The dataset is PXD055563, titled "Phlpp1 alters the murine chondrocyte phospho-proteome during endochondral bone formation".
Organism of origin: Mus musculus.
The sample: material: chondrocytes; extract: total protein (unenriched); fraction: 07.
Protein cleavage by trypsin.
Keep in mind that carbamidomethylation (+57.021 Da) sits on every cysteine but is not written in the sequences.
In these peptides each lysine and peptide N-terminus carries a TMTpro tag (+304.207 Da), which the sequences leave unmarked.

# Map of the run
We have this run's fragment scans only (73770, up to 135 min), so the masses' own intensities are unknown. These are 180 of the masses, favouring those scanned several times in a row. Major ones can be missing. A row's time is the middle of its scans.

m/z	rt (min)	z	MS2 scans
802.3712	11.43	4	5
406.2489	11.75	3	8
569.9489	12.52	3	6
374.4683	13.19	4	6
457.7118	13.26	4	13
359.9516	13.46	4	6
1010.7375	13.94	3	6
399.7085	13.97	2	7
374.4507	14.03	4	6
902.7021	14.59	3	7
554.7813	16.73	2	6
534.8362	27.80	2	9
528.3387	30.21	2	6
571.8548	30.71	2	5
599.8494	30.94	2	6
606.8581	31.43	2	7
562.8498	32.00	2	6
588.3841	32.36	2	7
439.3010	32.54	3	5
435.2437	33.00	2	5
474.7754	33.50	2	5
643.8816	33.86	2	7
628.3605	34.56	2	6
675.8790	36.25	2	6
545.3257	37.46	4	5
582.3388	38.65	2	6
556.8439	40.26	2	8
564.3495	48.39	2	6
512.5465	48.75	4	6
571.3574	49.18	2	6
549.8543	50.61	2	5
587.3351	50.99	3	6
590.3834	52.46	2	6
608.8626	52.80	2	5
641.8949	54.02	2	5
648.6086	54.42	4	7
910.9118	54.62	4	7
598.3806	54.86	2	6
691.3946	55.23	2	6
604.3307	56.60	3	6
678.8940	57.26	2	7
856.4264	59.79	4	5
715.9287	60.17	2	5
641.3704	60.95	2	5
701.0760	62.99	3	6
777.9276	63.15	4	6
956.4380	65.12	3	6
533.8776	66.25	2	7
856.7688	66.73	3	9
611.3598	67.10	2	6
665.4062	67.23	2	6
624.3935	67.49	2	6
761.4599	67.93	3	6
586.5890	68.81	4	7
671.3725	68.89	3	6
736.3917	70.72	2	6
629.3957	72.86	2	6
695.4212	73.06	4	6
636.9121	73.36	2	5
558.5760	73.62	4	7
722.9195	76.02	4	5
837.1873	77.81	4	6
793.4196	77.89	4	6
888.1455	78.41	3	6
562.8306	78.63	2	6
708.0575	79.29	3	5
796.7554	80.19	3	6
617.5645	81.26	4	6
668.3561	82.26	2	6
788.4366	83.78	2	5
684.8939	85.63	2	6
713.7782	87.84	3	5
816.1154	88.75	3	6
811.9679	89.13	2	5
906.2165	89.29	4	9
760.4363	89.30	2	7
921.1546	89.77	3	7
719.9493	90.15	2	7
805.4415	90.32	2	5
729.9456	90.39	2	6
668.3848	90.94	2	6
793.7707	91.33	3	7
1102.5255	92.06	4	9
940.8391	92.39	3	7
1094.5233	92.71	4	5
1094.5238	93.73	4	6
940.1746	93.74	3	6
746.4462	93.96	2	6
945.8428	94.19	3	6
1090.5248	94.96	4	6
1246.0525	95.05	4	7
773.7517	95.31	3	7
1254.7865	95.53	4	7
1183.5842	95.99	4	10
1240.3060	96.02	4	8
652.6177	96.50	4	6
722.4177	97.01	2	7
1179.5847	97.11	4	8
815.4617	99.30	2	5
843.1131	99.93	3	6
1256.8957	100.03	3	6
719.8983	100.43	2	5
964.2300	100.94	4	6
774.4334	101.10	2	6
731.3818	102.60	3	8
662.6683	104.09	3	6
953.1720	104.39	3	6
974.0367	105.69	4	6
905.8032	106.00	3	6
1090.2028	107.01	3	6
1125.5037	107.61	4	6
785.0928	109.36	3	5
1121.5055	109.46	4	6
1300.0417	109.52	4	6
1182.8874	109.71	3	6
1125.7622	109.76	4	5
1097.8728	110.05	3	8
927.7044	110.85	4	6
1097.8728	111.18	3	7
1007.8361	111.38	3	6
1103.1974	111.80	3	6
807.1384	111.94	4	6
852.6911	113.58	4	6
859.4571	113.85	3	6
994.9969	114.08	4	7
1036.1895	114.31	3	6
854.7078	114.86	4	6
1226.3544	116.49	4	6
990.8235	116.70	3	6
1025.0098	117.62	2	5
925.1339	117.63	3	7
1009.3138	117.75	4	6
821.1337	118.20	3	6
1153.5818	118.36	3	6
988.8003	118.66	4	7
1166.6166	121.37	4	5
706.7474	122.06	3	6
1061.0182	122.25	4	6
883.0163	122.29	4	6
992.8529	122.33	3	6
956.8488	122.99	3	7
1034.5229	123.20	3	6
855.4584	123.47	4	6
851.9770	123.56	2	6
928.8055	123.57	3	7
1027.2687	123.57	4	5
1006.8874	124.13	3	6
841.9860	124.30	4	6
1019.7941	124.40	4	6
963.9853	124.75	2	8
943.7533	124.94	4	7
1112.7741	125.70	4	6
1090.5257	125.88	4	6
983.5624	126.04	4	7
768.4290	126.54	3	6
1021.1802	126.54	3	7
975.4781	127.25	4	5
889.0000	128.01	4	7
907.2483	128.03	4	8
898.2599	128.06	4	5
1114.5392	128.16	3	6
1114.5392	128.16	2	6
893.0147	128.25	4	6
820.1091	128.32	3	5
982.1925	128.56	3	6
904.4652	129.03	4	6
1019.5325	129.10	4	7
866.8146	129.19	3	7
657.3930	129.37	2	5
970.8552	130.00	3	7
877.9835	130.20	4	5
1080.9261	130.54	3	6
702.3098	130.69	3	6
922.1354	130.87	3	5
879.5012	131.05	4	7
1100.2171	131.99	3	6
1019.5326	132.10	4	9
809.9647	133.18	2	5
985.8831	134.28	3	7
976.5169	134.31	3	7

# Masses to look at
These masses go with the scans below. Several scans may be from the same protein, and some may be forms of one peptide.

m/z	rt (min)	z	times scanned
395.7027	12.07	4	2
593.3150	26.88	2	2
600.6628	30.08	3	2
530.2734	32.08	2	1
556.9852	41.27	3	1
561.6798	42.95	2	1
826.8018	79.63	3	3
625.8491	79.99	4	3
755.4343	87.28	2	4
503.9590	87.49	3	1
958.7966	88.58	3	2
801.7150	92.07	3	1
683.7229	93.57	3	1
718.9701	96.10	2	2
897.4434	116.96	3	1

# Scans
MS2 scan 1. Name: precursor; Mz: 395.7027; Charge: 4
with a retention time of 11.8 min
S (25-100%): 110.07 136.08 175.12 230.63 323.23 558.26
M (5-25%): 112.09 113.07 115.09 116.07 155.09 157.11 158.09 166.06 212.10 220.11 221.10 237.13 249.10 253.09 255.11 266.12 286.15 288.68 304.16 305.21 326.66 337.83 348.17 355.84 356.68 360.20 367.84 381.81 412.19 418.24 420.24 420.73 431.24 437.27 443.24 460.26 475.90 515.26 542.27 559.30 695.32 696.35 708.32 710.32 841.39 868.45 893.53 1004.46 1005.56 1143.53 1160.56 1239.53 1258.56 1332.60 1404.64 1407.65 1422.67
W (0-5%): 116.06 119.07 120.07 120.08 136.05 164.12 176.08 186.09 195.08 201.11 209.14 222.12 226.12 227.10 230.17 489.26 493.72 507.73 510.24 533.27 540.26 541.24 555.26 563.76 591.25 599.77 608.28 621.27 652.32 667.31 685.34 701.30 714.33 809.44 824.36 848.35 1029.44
Putative peptide: DRYEHDRER (confidence 99%)
Source protein: Zinc finger CCCH domain-containing protein 13 (Zc3h13, E9Q784)
Fragment matches: 110.07: imm H; 175.12: y1; 230.63: y3 2+; 558.26: y4-NH3; 136.08: imm Y; 1004.46: y7; 304.16: y2; 1143.53: y8-NH3; 841.39: y6; 356.68: y5 2+; 1160.56: y8; 158.09: y1-NH3; 420.24: b1; 286.15: y2-H2O; 348.17: y5-NH3 2+; 112.09: imm R-NH3; 443.24: y3-NH3; 868.45: b4; 412.19: y6-H2O 2+; 305.21: cleaved tag; 695.32: y5-NH3; 460.26: y3; 253.09: internal HD; 288.68: b2 2+; 157.11: y1-H2O; 222.12: y3-NH3 2+; 824.36: y6-NH3; 493.72: y7-H2O 2+

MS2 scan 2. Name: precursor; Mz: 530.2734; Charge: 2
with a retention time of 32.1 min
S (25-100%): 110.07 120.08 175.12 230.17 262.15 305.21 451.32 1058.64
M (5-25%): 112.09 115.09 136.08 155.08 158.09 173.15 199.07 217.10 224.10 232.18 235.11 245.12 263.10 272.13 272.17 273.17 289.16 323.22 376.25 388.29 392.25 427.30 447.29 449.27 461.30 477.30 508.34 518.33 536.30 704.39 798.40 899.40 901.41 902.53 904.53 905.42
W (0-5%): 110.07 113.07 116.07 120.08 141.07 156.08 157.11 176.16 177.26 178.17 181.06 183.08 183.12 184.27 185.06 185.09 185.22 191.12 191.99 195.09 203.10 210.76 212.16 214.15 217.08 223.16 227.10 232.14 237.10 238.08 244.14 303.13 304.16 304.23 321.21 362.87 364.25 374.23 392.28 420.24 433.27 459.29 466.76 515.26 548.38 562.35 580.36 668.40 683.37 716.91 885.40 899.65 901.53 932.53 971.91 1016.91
Putative peptide: SGSFDSR (confidence 95%)
Source protein: Zinc finger CCCH domain-containing protein 13 (Zc3h13, E9Q784)
Fragment matches: 262.15: y2; 175.12: y1; 305.21: cleaved tag; 120.08: imm F; 158.09: y1-NH3; 798.40: b5; 245.12: y2-NH3; 449.27: b2; 112.09: imm R-NH3; 536.30: b3; 392.25: b1; 683.37: b4; 244.14: y2-H2O; 157.11: y1-H2O; 364.25: a1

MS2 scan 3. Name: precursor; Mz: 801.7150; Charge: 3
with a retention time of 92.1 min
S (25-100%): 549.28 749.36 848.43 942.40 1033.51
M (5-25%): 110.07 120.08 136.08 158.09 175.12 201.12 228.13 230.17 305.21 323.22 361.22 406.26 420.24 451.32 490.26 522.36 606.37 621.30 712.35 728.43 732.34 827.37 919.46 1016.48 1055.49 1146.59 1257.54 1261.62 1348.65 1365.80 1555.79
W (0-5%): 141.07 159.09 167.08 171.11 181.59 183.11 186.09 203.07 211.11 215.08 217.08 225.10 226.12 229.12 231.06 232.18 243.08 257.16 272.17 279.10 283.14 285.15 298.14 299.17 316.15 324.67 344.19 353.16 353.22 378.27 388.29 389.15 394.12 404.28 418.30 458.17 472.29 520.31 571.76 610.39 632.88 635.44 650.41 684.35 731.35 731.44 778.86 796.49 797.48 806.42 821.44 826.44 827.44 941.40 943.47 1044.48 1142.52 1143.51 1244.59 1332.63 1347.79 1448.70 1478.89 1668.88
Putative peptide: DEYDDLSDLNAVQMESVR (confidence 99%)
Source protein: Membrane-associated progesterone receptor component 2 (Pgrmc2, Q80UU9)
Fragment matches: 942.40: b5; 549.28: b2; 1033.51: y9; 848.43: y7; 749.36: y6; 1257.54: b8; 136.08: imm Y; 827.37: b4; 919.46: y8; 712.35: b3; 420.24: b1; 175.12: y1; 361.22: y3; 201.12: internal LS; 305.21: cleaved tag; 1055.49: b6; 621.30: y5; 1348.65: y12; 1261.62: y11; 1146.59: y10; 732.34: y6-NH3; 228.13: internal LN; 490.26: y4; 158.09: y1-NH3; 1016.48: y9-NH3; 299.17: internal LNA; 731.35: y6-H2O; 298.14: internal DLS-H2O; 186.09: internal NA; 231.06: internal DD; 1142.52: b7; 389.15: internal QME; 229.12: internal DL; 344.19: y3-NH3; 257.16: y2-NH3; 203.07: internal SD; 684.35: a3; 279.10: internal YD; 316.15: internal DLS; 183.11: internal LS-H2O; 285.15: internal NAV; 171.11: internal AV; 217.08: internal ES; 1244.59: y11-NH3; 394.12: internal YDD

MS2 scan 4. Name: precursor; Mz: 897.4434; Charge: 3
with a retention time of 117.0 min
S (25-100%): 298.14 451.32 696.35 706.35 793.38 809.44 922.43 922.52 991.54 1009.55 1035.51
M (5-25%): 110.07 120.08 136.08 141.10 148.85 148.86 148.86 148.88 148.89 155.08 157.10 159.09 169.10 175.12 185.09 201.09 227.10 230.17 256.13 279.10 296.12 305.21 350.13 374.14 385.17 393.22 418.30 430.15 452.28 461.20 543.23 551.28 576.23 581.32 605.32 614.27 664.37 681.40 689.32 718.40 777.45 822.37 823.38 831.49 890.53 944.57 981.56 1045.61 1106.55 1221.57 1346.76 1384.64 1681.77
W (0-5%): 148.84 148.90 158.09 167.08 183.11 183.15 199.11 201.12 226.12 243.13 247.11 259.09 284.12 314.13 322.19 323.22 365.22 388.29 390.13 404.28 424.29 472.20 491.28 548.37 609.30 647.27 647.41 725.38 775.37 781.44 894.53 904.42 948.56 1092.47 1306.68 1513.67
Putative peptide: FEDILSPAEYDALESPSEAFR (confidence 99%)
Source protein: DNA-directed RNA polymerase I subunit RPA49 (Polr1e, Q8K202)
Fragment matches: 696.35: b3; 809.44: b4; 793.38: y7; 922.52: b5; 1009.55: b6; 922.43: y8; 298.14: internal PAE; 991.54: b6-H2O; 1035.51: y9; 706.35: y6; 169.10: internal PA; 1106.55: y10; 175.12: y1; 136.08: imm Y; 385.17: internal SPAE; 1221.57: y11; 393.22: y3; 576.23: internal PAEYD; 120.08: imm F; 141.10: internal PA-CO; 1384.64: y12; 305.21: cleaved tag; 452.28: b1; 581.32: b2; 185.09: internal SP; 981.56: a6; 296.12: internal ESP-H2O; 256.13: internal SPA; 1681.77: y15; 279.10: internal YD; 461.20: internal PAEY; 350.13: internal YDA; 201.09: internal AE; 157.10: internal SP-CO; 689.32: y6-NH3; 314.13: internal ESP; 904.42: y8-H2O; 781.44: a4; 1513.67: y13; 647.27: internal PAEYDA; 158.09: y1-NH3; 243.13: internal LE; 424.29: a1; 167.08: internal SP-H2O; 201.12: internal LS; 183.11: internal LS-H2O; 775.37: y7-H2O; 609.30: y5; 322.19: y2; 894.53: a5; 1306.68: b9

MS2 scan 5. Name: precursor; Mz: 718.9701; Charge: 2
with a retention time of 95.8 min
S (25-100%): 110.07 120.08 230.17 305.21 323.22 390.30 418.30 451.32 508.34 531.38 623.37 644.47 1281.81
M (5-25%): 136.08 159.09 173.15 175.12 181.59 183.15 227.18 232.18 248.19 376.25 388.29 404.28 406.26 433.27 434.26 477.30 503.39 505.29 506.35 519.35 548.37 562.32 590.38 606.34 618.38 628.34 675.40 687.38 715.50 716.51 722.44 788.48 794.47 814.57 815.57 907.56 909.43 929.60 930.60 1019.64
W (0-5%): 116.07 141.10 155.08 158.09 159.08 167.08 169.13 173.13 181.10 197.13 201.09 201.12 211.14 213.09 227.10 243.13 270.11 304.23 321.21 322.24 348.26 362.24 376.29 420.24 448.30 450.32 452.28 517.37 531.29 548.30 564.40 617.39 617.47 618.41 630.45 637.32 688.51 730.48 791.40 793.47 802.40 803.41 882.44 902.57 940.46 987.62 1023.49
Putative peptide: ILLAVN(deam)GK (confidence 50%); or IILAVN(deam)GK (confidence 50%)
Source protein: Membrane-associated progesterone receptor component 2 (Pgrmc2, Q80UU9) (or a close relative)
Fragment matches, assuming the first: 418.30: b1; 508.34: y2; 305.21: cleaved tag; 531.38: b2; 623.37: y3; 390.30: a1; 451.32: y1; 644.47: b3; 715.50: b4; 722.44: y4; 1019.64: y7; 606.34: y3-NH3; 503.39: a2; 929.60: b6; 227.18: internal LL; 814.57: b5; 793.47: y5

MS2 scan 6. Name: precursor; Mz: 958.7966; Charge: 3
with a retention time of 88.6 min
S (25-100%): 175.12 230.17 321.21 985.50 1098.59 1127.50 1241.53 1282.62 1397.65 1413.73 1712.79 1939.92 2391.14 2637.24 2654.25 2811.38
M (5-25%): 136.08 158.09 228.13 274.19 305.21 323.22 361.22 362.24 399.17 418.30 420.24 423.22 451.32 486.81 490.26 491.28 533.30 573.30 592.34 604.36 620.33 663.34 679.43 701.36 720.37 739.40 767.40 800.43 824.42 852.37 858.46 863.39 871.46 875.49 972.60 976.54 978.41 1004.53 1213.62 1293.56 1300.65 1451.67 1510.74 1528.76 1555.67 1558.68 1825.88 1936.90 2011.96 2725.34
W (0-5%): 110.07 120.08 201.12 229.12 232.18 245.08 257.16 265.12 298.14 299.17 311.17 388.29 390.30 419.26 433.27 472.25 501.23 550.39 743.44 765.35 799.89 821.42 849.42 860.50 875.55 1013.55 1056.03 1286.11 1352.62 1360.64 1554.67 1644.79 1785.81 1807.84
Against scan 3, this peptide measures about 471.24 Da heavier. The peaks in common include that scan's b1, y1, y3 and y4.
Putative peptide: DALRDEYDDLSDLNAVQM(ox)ESVR (confidence 99%)
Source protein: Membrane-associated progesterone receptor component 2 (Pgrmc2, Q80UU9)
Fragment matches: 1712.79: b12; 1397.65: b9; 1098.59: y10-CH4SO; 2391.14: y21-CH4SO; 1282.62: b8; 175.12: y1; 1939.92: b14; 1413.73: y13-CH4SO; 985.50: y9-CH4SO; 1127.50: y19-NH3 2+; 1528.76: y14-CH4SO; 361.22: y3; 420.24: b1; 701.36: y6-CH4SO; 1300.65: y12-CH4SO; 871.46: y8-CH4SO; 305.21: cleaved tag; 800.43: y7-CH4SO; 1825.88: b13; 136.08: imm Y; 1510.74: b10; 875.49: b5; 490.26: y4; 573.30: y5-CH4SO; 491.28: b2; 1213.62: y11-CH4SO; 274.19: y2; 158.09: y1-NH3; 1004.53: b6; 604.36: b3; 858.46: b5-NH3; 976.54: a6; 257.16: y2-NH3; 743.44: b4-NH3; 765.35: y6; 299.17: internal LNA; 472.25: y4-H2O

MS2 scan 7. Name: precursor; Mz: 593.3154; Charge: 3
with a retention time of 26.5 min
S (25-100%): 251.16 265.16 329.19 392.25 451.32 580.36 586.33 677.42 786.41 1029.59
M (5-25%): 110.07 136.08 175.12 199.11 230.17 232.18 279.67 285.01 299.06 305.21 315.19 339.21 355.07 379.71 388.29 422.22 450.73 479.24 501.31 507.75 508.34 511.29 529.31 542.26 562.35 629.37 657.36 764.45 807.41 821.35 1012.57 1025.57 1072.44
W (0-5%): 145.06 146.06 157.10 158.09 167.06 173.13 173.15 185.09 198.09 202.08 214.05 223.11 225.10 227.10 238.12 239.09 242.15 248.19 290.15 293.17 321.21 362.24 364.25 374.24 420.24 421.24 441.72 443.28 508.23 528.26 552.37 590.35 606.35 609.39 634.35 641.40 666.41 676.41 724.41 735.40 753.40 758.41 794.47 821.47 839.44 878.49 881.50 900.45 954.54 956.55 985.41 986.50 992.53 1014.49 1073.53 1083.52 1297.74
Putative peptide: SHGAEGGGGSPEK (confidence 99%)
Source protein: Ubiquitin carboxyl-terminal hydrolase MINDY-1 (Mindy1, Q76LS9)
Fragment matches: 586.33: b3; 451.32: y1; 265.16: b2 2+; 677.42: y3; 580.36: y2; 329.19: b4 2+; 786.41: b5; 392.25: b1; 305.21: cleaved tag; 339.21: y3 2+; 450.73: b7 2+; 479.24: b8 2+; 529.31: b2; 422.22: b6 2+; 507.75: b9 2+; 110.07: imm H; 501.31: a2; 199.11: internal PE-CO; 657.36: b4; 562.35: y2-H2O; 542.26: b10-H2O 2+; 629.37: a4; 511.29: b2-H2O; 764.45: y4; 157.10: internal SP-CO; 364.25: a1; 227.10: internal PE; 202.08: internal GGS; 821.47: y5; 758.41: a5; 1083.52: b10-H2O; 145.06: internal GS; 992.53: y8; 878.49: y6; 1014.49: b9; 185.09: internal SP; 441.72: b7-H2O 2+; 900.45: b7; 986.50: a9

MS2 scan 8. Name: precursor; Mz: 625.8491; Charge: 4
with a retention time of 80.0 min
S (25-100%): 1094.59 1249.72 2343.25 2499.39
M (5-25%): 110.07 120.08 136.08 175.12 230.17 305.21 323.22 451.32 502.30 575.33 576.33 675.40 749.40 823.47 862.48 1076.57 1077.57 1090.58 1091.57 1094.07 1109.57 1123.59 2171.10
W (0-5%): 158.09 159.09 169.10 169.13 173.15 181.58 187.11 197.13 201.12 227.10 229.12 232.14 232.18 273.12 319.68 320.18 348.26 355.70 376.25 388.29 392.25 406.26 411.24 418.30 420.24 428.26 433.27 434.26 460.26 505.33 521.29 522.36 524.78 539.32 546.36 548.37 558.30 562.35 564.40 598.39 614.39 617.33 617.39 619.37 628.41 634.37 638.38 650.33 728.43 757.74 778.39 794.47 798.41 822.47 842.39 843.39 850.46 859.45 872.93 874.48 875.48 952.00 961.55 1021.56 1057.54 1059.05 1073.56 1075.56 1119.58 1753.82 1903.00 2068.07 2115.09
Putative peptide: SEEQLKEEGIEFK + a sodium ion in place of a proton (+21.982 Da) (site open) (confidence 40%)
Source protein: Dihydrolipoyl dehydrogenase, mitochondrial (Dld, O08749), if the peptide is right
Fragment matches: 451.32: y1; 305.21: cleaved tag; 120.08: imm F; 392.25: b1; 598.39: y2; 1903.00: b11; 521.29: b2; 650.33: b3; 524.78: y6 2+; 460.26: y5 2+; 778.39: b4; 952.00: b11 2+

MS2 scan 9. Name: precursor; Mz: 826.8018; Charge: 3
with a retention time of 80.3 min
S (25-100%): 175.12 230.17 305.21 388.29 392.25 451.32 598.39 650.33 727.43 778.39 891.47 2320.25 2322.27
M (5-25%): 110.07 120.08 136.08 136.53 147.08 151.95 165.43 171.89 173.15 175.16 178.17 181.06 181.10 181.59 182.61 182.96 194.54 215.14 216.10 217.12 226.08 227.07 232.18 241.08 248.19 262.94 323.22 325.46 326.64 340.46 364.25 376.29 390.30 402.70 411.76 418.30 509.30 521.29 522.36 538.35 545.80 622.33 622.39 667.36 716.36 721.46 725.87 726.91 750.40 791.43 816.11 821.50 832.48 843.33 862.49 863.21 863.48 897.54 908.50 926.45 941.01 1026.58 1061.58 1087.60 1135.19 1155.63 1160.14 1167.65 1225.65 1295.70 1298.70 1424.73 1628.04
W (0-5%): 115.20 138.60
Putative peptide: SEEQLKEEGIEFK (confidence 99%)
Source protein: Dihydrolipoyl dehydrogenase, mitochondrial (Dld, O08749)
Fragment matches: 451.32: y1; 305.21: cleaved tag; 778.39: b4; 650.33: b3; 727.43: y3; 598.39: y2; 392.25: b1; 891.47: b5; 897.54: y5; 521.29: b2; 1026.58: y6; 1155.63: y7; 863.48: a5; 726.91: b7 2+; 750.40: a4; 411.76: y4-H2O 2+; 364.25: a1; 791.43: b8 2+; 941.01: b11 2+; 622.33: a3; 120.08: imm F

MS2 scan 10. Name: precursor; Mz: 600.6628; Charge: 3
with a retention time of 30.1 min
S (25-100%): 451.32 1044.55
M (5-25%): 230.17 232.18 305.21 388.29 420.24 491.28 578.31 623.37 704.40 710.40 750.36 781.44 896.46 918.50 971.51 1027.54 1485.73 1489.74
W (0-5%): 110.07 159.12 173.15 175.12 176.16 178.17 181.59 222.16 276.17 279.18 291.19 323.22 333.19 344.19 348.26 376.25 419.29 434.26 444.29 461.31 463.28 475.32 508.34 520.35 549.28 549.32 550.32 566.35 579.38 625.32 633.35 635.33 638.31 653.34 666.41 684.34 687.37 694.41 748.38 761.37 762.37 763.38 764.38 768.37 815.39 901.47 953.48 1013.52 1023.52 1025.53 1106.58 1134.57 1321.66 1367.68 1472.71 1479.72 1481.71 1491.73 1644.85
Putative peptide: RQDVDSESQK (confidence 99%)
Source protein: Zinc finger CCCH domain-containing protein 13 (Zc3h13, E9Q784)
Fragment matches: 451.32: y1; 704.40: b3; 305.21: cleaved tag; 918.50: b5; 687.37: b3-NH3; 666.41: y3; 1106.58: a7; 901.47: b5-NH3; 1321.66: y9-H2O; 579.38: y2; 461.31: b1; 1134.57: b7; 344.19: b3-NH3 2+

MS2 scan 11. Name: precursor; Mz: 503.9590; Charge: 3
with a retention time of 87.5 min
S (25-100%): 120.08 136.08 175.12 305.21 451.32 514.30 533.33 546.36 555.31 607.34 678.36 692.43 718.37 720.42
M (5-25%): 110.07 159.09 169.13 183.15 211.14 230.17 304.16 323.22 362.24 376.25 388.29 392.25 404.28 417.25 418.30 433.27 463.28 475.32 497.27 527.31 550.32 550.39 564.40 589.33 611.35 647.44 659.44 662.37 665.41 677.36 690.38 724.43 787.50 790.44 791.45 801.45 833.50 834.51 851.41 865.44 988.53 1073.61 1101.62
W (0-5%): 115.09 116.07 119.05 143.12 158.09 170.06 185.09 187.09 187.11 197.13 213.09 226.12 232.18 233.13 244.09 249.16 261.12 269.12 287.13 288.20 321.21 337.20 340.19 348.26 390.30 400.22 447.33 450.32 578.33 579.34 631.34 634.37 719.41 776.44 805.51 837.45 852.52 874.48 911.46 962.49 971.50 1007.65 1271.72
Putative peptide: ASSGLLYPLER (confidence 99%)
Source protein: FACT complex subunit SSRP1 (Ssrp1, Q08943)
Fragment matches: 514.30: y4; 607.34: b4; 720.42: b5; 136.08: imm Y; 692.43: a5; 305.21: cleaved tag; 175.12: y1; 417.25: y3; 677.36: y5; 376.25: b1; 497.27: y4-NH3; 589.33: b4-H2O; 550.32: b3; 790.44: y6; 463.28: b2; 304.16: y2; 833.50: b6; 340.19: internal PLE; 287.13: y2-NH3; 348.26: a1; 805.51: a6; 400.22: y3-NH3; 158.09: y1-NH3; 579.34: a4

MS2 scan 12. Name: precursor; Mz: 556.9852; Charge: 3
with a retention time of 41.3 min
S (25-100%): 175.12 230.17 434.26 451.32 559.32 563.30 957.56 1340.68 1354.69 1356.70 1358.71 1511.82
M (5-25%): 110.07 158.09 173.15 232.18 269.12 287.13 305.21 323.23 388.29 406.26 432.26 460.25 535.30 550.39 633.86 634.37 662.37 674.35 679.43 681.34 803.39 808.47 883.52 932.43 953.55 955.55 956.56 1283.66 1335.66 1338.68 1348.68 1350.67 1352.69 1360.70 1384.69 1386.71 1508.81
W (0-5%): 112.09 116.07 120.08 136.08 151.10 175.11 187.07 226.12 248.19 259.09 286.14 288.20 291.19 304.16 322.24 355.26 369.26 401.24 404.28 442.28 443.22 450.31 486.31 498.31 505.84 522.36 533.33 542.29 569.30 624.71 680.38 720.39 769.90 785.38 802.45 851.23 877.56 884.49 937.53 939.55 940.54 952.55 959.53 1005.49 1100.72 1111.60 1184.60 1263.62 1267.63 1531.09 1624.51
Putative peptide: KEEDVGVER (confidence 99%)
Source protein: Zinc finger CCCH domain-containing protein 13 (Zc3h13, E9Q784)
Fragment matches: 559.32: y5; 175.12: y1; 305.21: cleaved tag; 674.35: y6; 158.09: y1-NH3; 460.25: y4; 803.39: y7; 633.86: b6 2+; 287.13: y2-NH3; 932.43: y8; 542.29: y5-NH3; 443.22: y4-NH3; 112.09: imm R-NH3; 498.31: b3 2+; 785.38: y7-H2O; 286.14: internal GVE; 369.26: b1 2+; 304.16: y2

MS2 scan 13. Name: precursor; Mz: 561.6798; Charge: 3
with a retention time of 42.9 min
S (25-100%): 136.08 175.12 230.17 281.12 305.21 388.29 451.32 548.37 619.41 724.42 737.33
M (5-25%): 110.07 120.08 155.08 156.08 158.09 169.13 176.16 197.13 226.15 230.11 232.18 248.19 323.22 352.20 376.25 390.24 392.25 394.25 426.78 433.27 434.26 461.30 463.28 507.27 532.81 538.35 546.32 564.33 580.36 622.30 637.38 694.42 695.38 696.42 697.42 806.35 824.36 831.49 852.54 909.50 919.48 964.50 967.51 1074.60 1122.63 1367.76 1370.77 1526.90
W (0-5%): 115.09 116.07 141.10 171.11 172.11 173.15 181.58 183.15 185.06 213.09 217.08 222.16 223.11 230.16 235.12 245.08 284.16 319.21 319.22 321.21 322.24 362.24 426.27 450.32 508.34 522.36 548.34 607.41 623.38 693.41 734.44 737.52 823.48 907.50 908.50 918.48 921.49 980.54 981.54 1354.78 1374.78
Putative peptide: KDPN(deam)APK (confidence 99%)
Source protein: FACT complex subunit SSRP1 (Ssrp1, Q08943) (or a close relative)
Fragment matches: 451.32: y1; 548.37: y2; 305.21: cleaved tag; 619.41: y3; 426.78: b2 2+; 532.81: b4 2+; 831.49: y5; 852.54: b2; 734.44: y4; 737.52: b1

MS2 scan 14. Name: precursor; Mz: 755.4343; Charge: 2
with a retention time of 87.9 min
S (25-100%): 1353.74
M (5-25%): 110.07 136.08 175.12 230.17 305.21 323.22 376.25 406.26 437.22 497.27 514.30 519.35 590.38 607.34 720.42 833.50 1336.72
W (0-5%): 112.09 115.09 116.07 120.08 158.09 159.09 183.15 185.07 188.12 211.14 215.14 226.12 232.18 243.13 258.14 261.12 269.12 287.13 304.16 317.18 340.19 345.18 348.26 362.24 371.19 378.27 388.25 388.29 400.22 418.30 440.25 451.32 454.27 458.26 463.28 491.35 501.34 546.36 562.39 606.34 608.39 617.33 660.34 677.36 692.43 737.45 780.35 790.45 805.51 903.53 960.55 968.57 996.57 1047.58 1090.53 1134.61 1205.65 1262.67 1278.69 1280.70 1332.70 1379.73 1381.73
Same neutral mass as scan 11, at another charge and at about the same time. The peaks in common include scan 11's b4, b5, b6, y1, y2, y4, y5 and y6.
Putative peptide: ASSGLLYPLER (confidence 99%)
Source protein: FACT complex subunit SSRP1 (Ssrp1, Q08943)
Fragment matches: 175.12: y1; 720.42: b5; 514.30: y4; 305.21: cleaved tag; 833.50: b6; 497.27: y4-NH3; 607.34: b4; 136.08: imm Y; 376.25: b1; 1134.61: y10; 692.43: a5; 677.36: y5; 1047.58: y9; 158.09: y1-NH3; 996.57: b7; 340.19: internal PLE; 348.26: a1; 287.13: y2-NH3; 960.55: y8; 660.34: y5-NH3; 790.45: y6; 345.18: internal SSGL; 304.16: y2; 463.28: b2; 903.53: y7; 258.14: internal SGL; 112.09: imm R-NH3; 400.22: y3-NH3; 968.57: a7; 805.51: a6

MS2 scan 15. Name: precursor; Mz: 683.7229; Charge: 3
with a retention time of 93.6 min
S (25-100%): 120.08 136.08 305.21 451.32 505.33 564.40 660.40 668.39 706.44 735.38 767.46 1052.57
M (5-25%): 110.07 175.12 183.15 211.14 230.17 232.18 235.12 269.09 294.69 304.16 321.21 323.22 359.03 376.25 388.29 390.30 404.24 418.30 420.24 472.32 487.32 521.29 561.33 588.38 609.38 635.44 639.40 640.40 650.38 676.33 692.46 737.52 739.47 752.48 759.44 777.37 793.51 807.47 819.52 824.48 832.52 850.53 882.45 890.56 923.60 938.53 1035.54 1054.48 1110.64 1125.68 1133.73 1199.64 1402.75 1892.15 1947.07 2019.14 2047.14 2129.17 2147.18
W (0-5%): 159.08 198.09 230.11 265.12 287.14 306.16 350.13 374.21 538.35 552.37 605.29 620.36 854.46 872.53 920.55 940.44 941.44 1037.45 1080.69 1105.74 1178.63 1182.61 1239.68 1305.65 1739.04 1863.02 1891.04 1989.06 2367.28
Putative peptide: LSYVGNNFGTGALK (confidence 99%)
Source protein: DNA-directed RNA polymerase I subunit RPA49 (Polr1e, Q8K202)
Fragment matches: 451.32: y1; 668.39: b3; 120.08: imm F; 767.46: b4; 564.40: y2; 305.21: cleaved tag; 136.08: imm Y; 1052.57: b7; 505.33: b2; 692.46: y4; 824.48: b5; 938.53: b6; 418.30: b1; 640.40: a3; 850.53: y6; 650.38: b3-H2O; 1035.54: b7-NH3; 635.44: y3; 739.47: a4; 1199.64: b8; 487.32: b2-H2O; 793.51: y5; 390.30: a1; 832.52: y6-H2O; 1182.61: b8-NH3; 159.08: internal GT; 230.11: internal TGA; 287.14: internal GTGA
Probable co-eluting peptide: KWPLYLSTK (3+), giving 552.37: y2; 639.40: y3; 752.48: y4; 923.60: b2; 1125.68: y7; 1133.73: b4

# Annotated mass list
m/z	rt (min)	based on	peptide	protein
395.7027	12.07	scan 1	DRYEHDRER	Zc3h13
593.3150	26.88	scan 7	SHGAEGGGGSPEK	Mindy1
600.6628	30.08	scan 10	RQDVDSESQK	Zc3h13
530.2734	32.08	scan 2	SGSFDSR	Zc3h13
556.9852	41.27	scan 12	KEEDVGVER	Zc3h13
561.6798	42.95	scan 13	KDPN(deam)APK	Ssrp1 (or a close relative)
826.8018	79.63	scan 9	SEEQLKEEGIEFK	Dld
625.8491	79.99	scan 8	SEEQLKEEGIEFK + a sodium ion in place of a proton (+21.982 Da) (site open) (only a guess)	Dld, if the peptide is right
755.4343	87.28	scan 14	ASSGLLYPLER	Ssrp1
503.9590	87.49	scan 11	ASSGLLYPLER	Ssrp1
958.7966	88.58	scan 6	DALRDEYDDLSDLNAVQM(ox)ESVR	Pgrmc2
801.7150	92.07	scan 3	DEYDDLSDLNAVQMESVR	Pgrmc2
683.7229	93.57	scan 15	LSYVGNNFGTGALK	Polr1e
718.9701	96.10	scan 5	ILLAVN(deam)GK (I or L uncertain)	Pgrmc2 (or a close relative)
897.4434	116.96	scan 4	FEDILSPAEYDALESPSEAFR	Polr1e

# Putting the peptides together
- Scans 1, 2, 10 and 12: 4 peptides of Zinc finger CCCH domain-containing protein 13 (Zc3h13, E9Q784). These scans cover residues 93-102, 1048-1056, 1355-1361 and 1368-1376 of its 1729 residues.
- Scans 3, 5 and 6: 3 peptides of Membrane-associated progesterone receptor component 2 (Pgrmc2, Q80UU9). These scans cover residues 113-120 and 157-178 of its 217 residues. 1 of the peptides could also come from a close relative.
- Scans 4 and 15: 2 peptides of DNA-directed RNA polymerase I subunit RPA49 (Polr1e, Q8K202). These scans cover residues 82-95 and 279-299 of its 482 residues.
- Scans 11, 13 and 14: 2 peptides of FACT complex subunit SSRP1 (Ssrp1, Q08943). These scans cover residues 347-357 and 542-548 of its 708 residues. 1 of the peptides could also come from a close relative.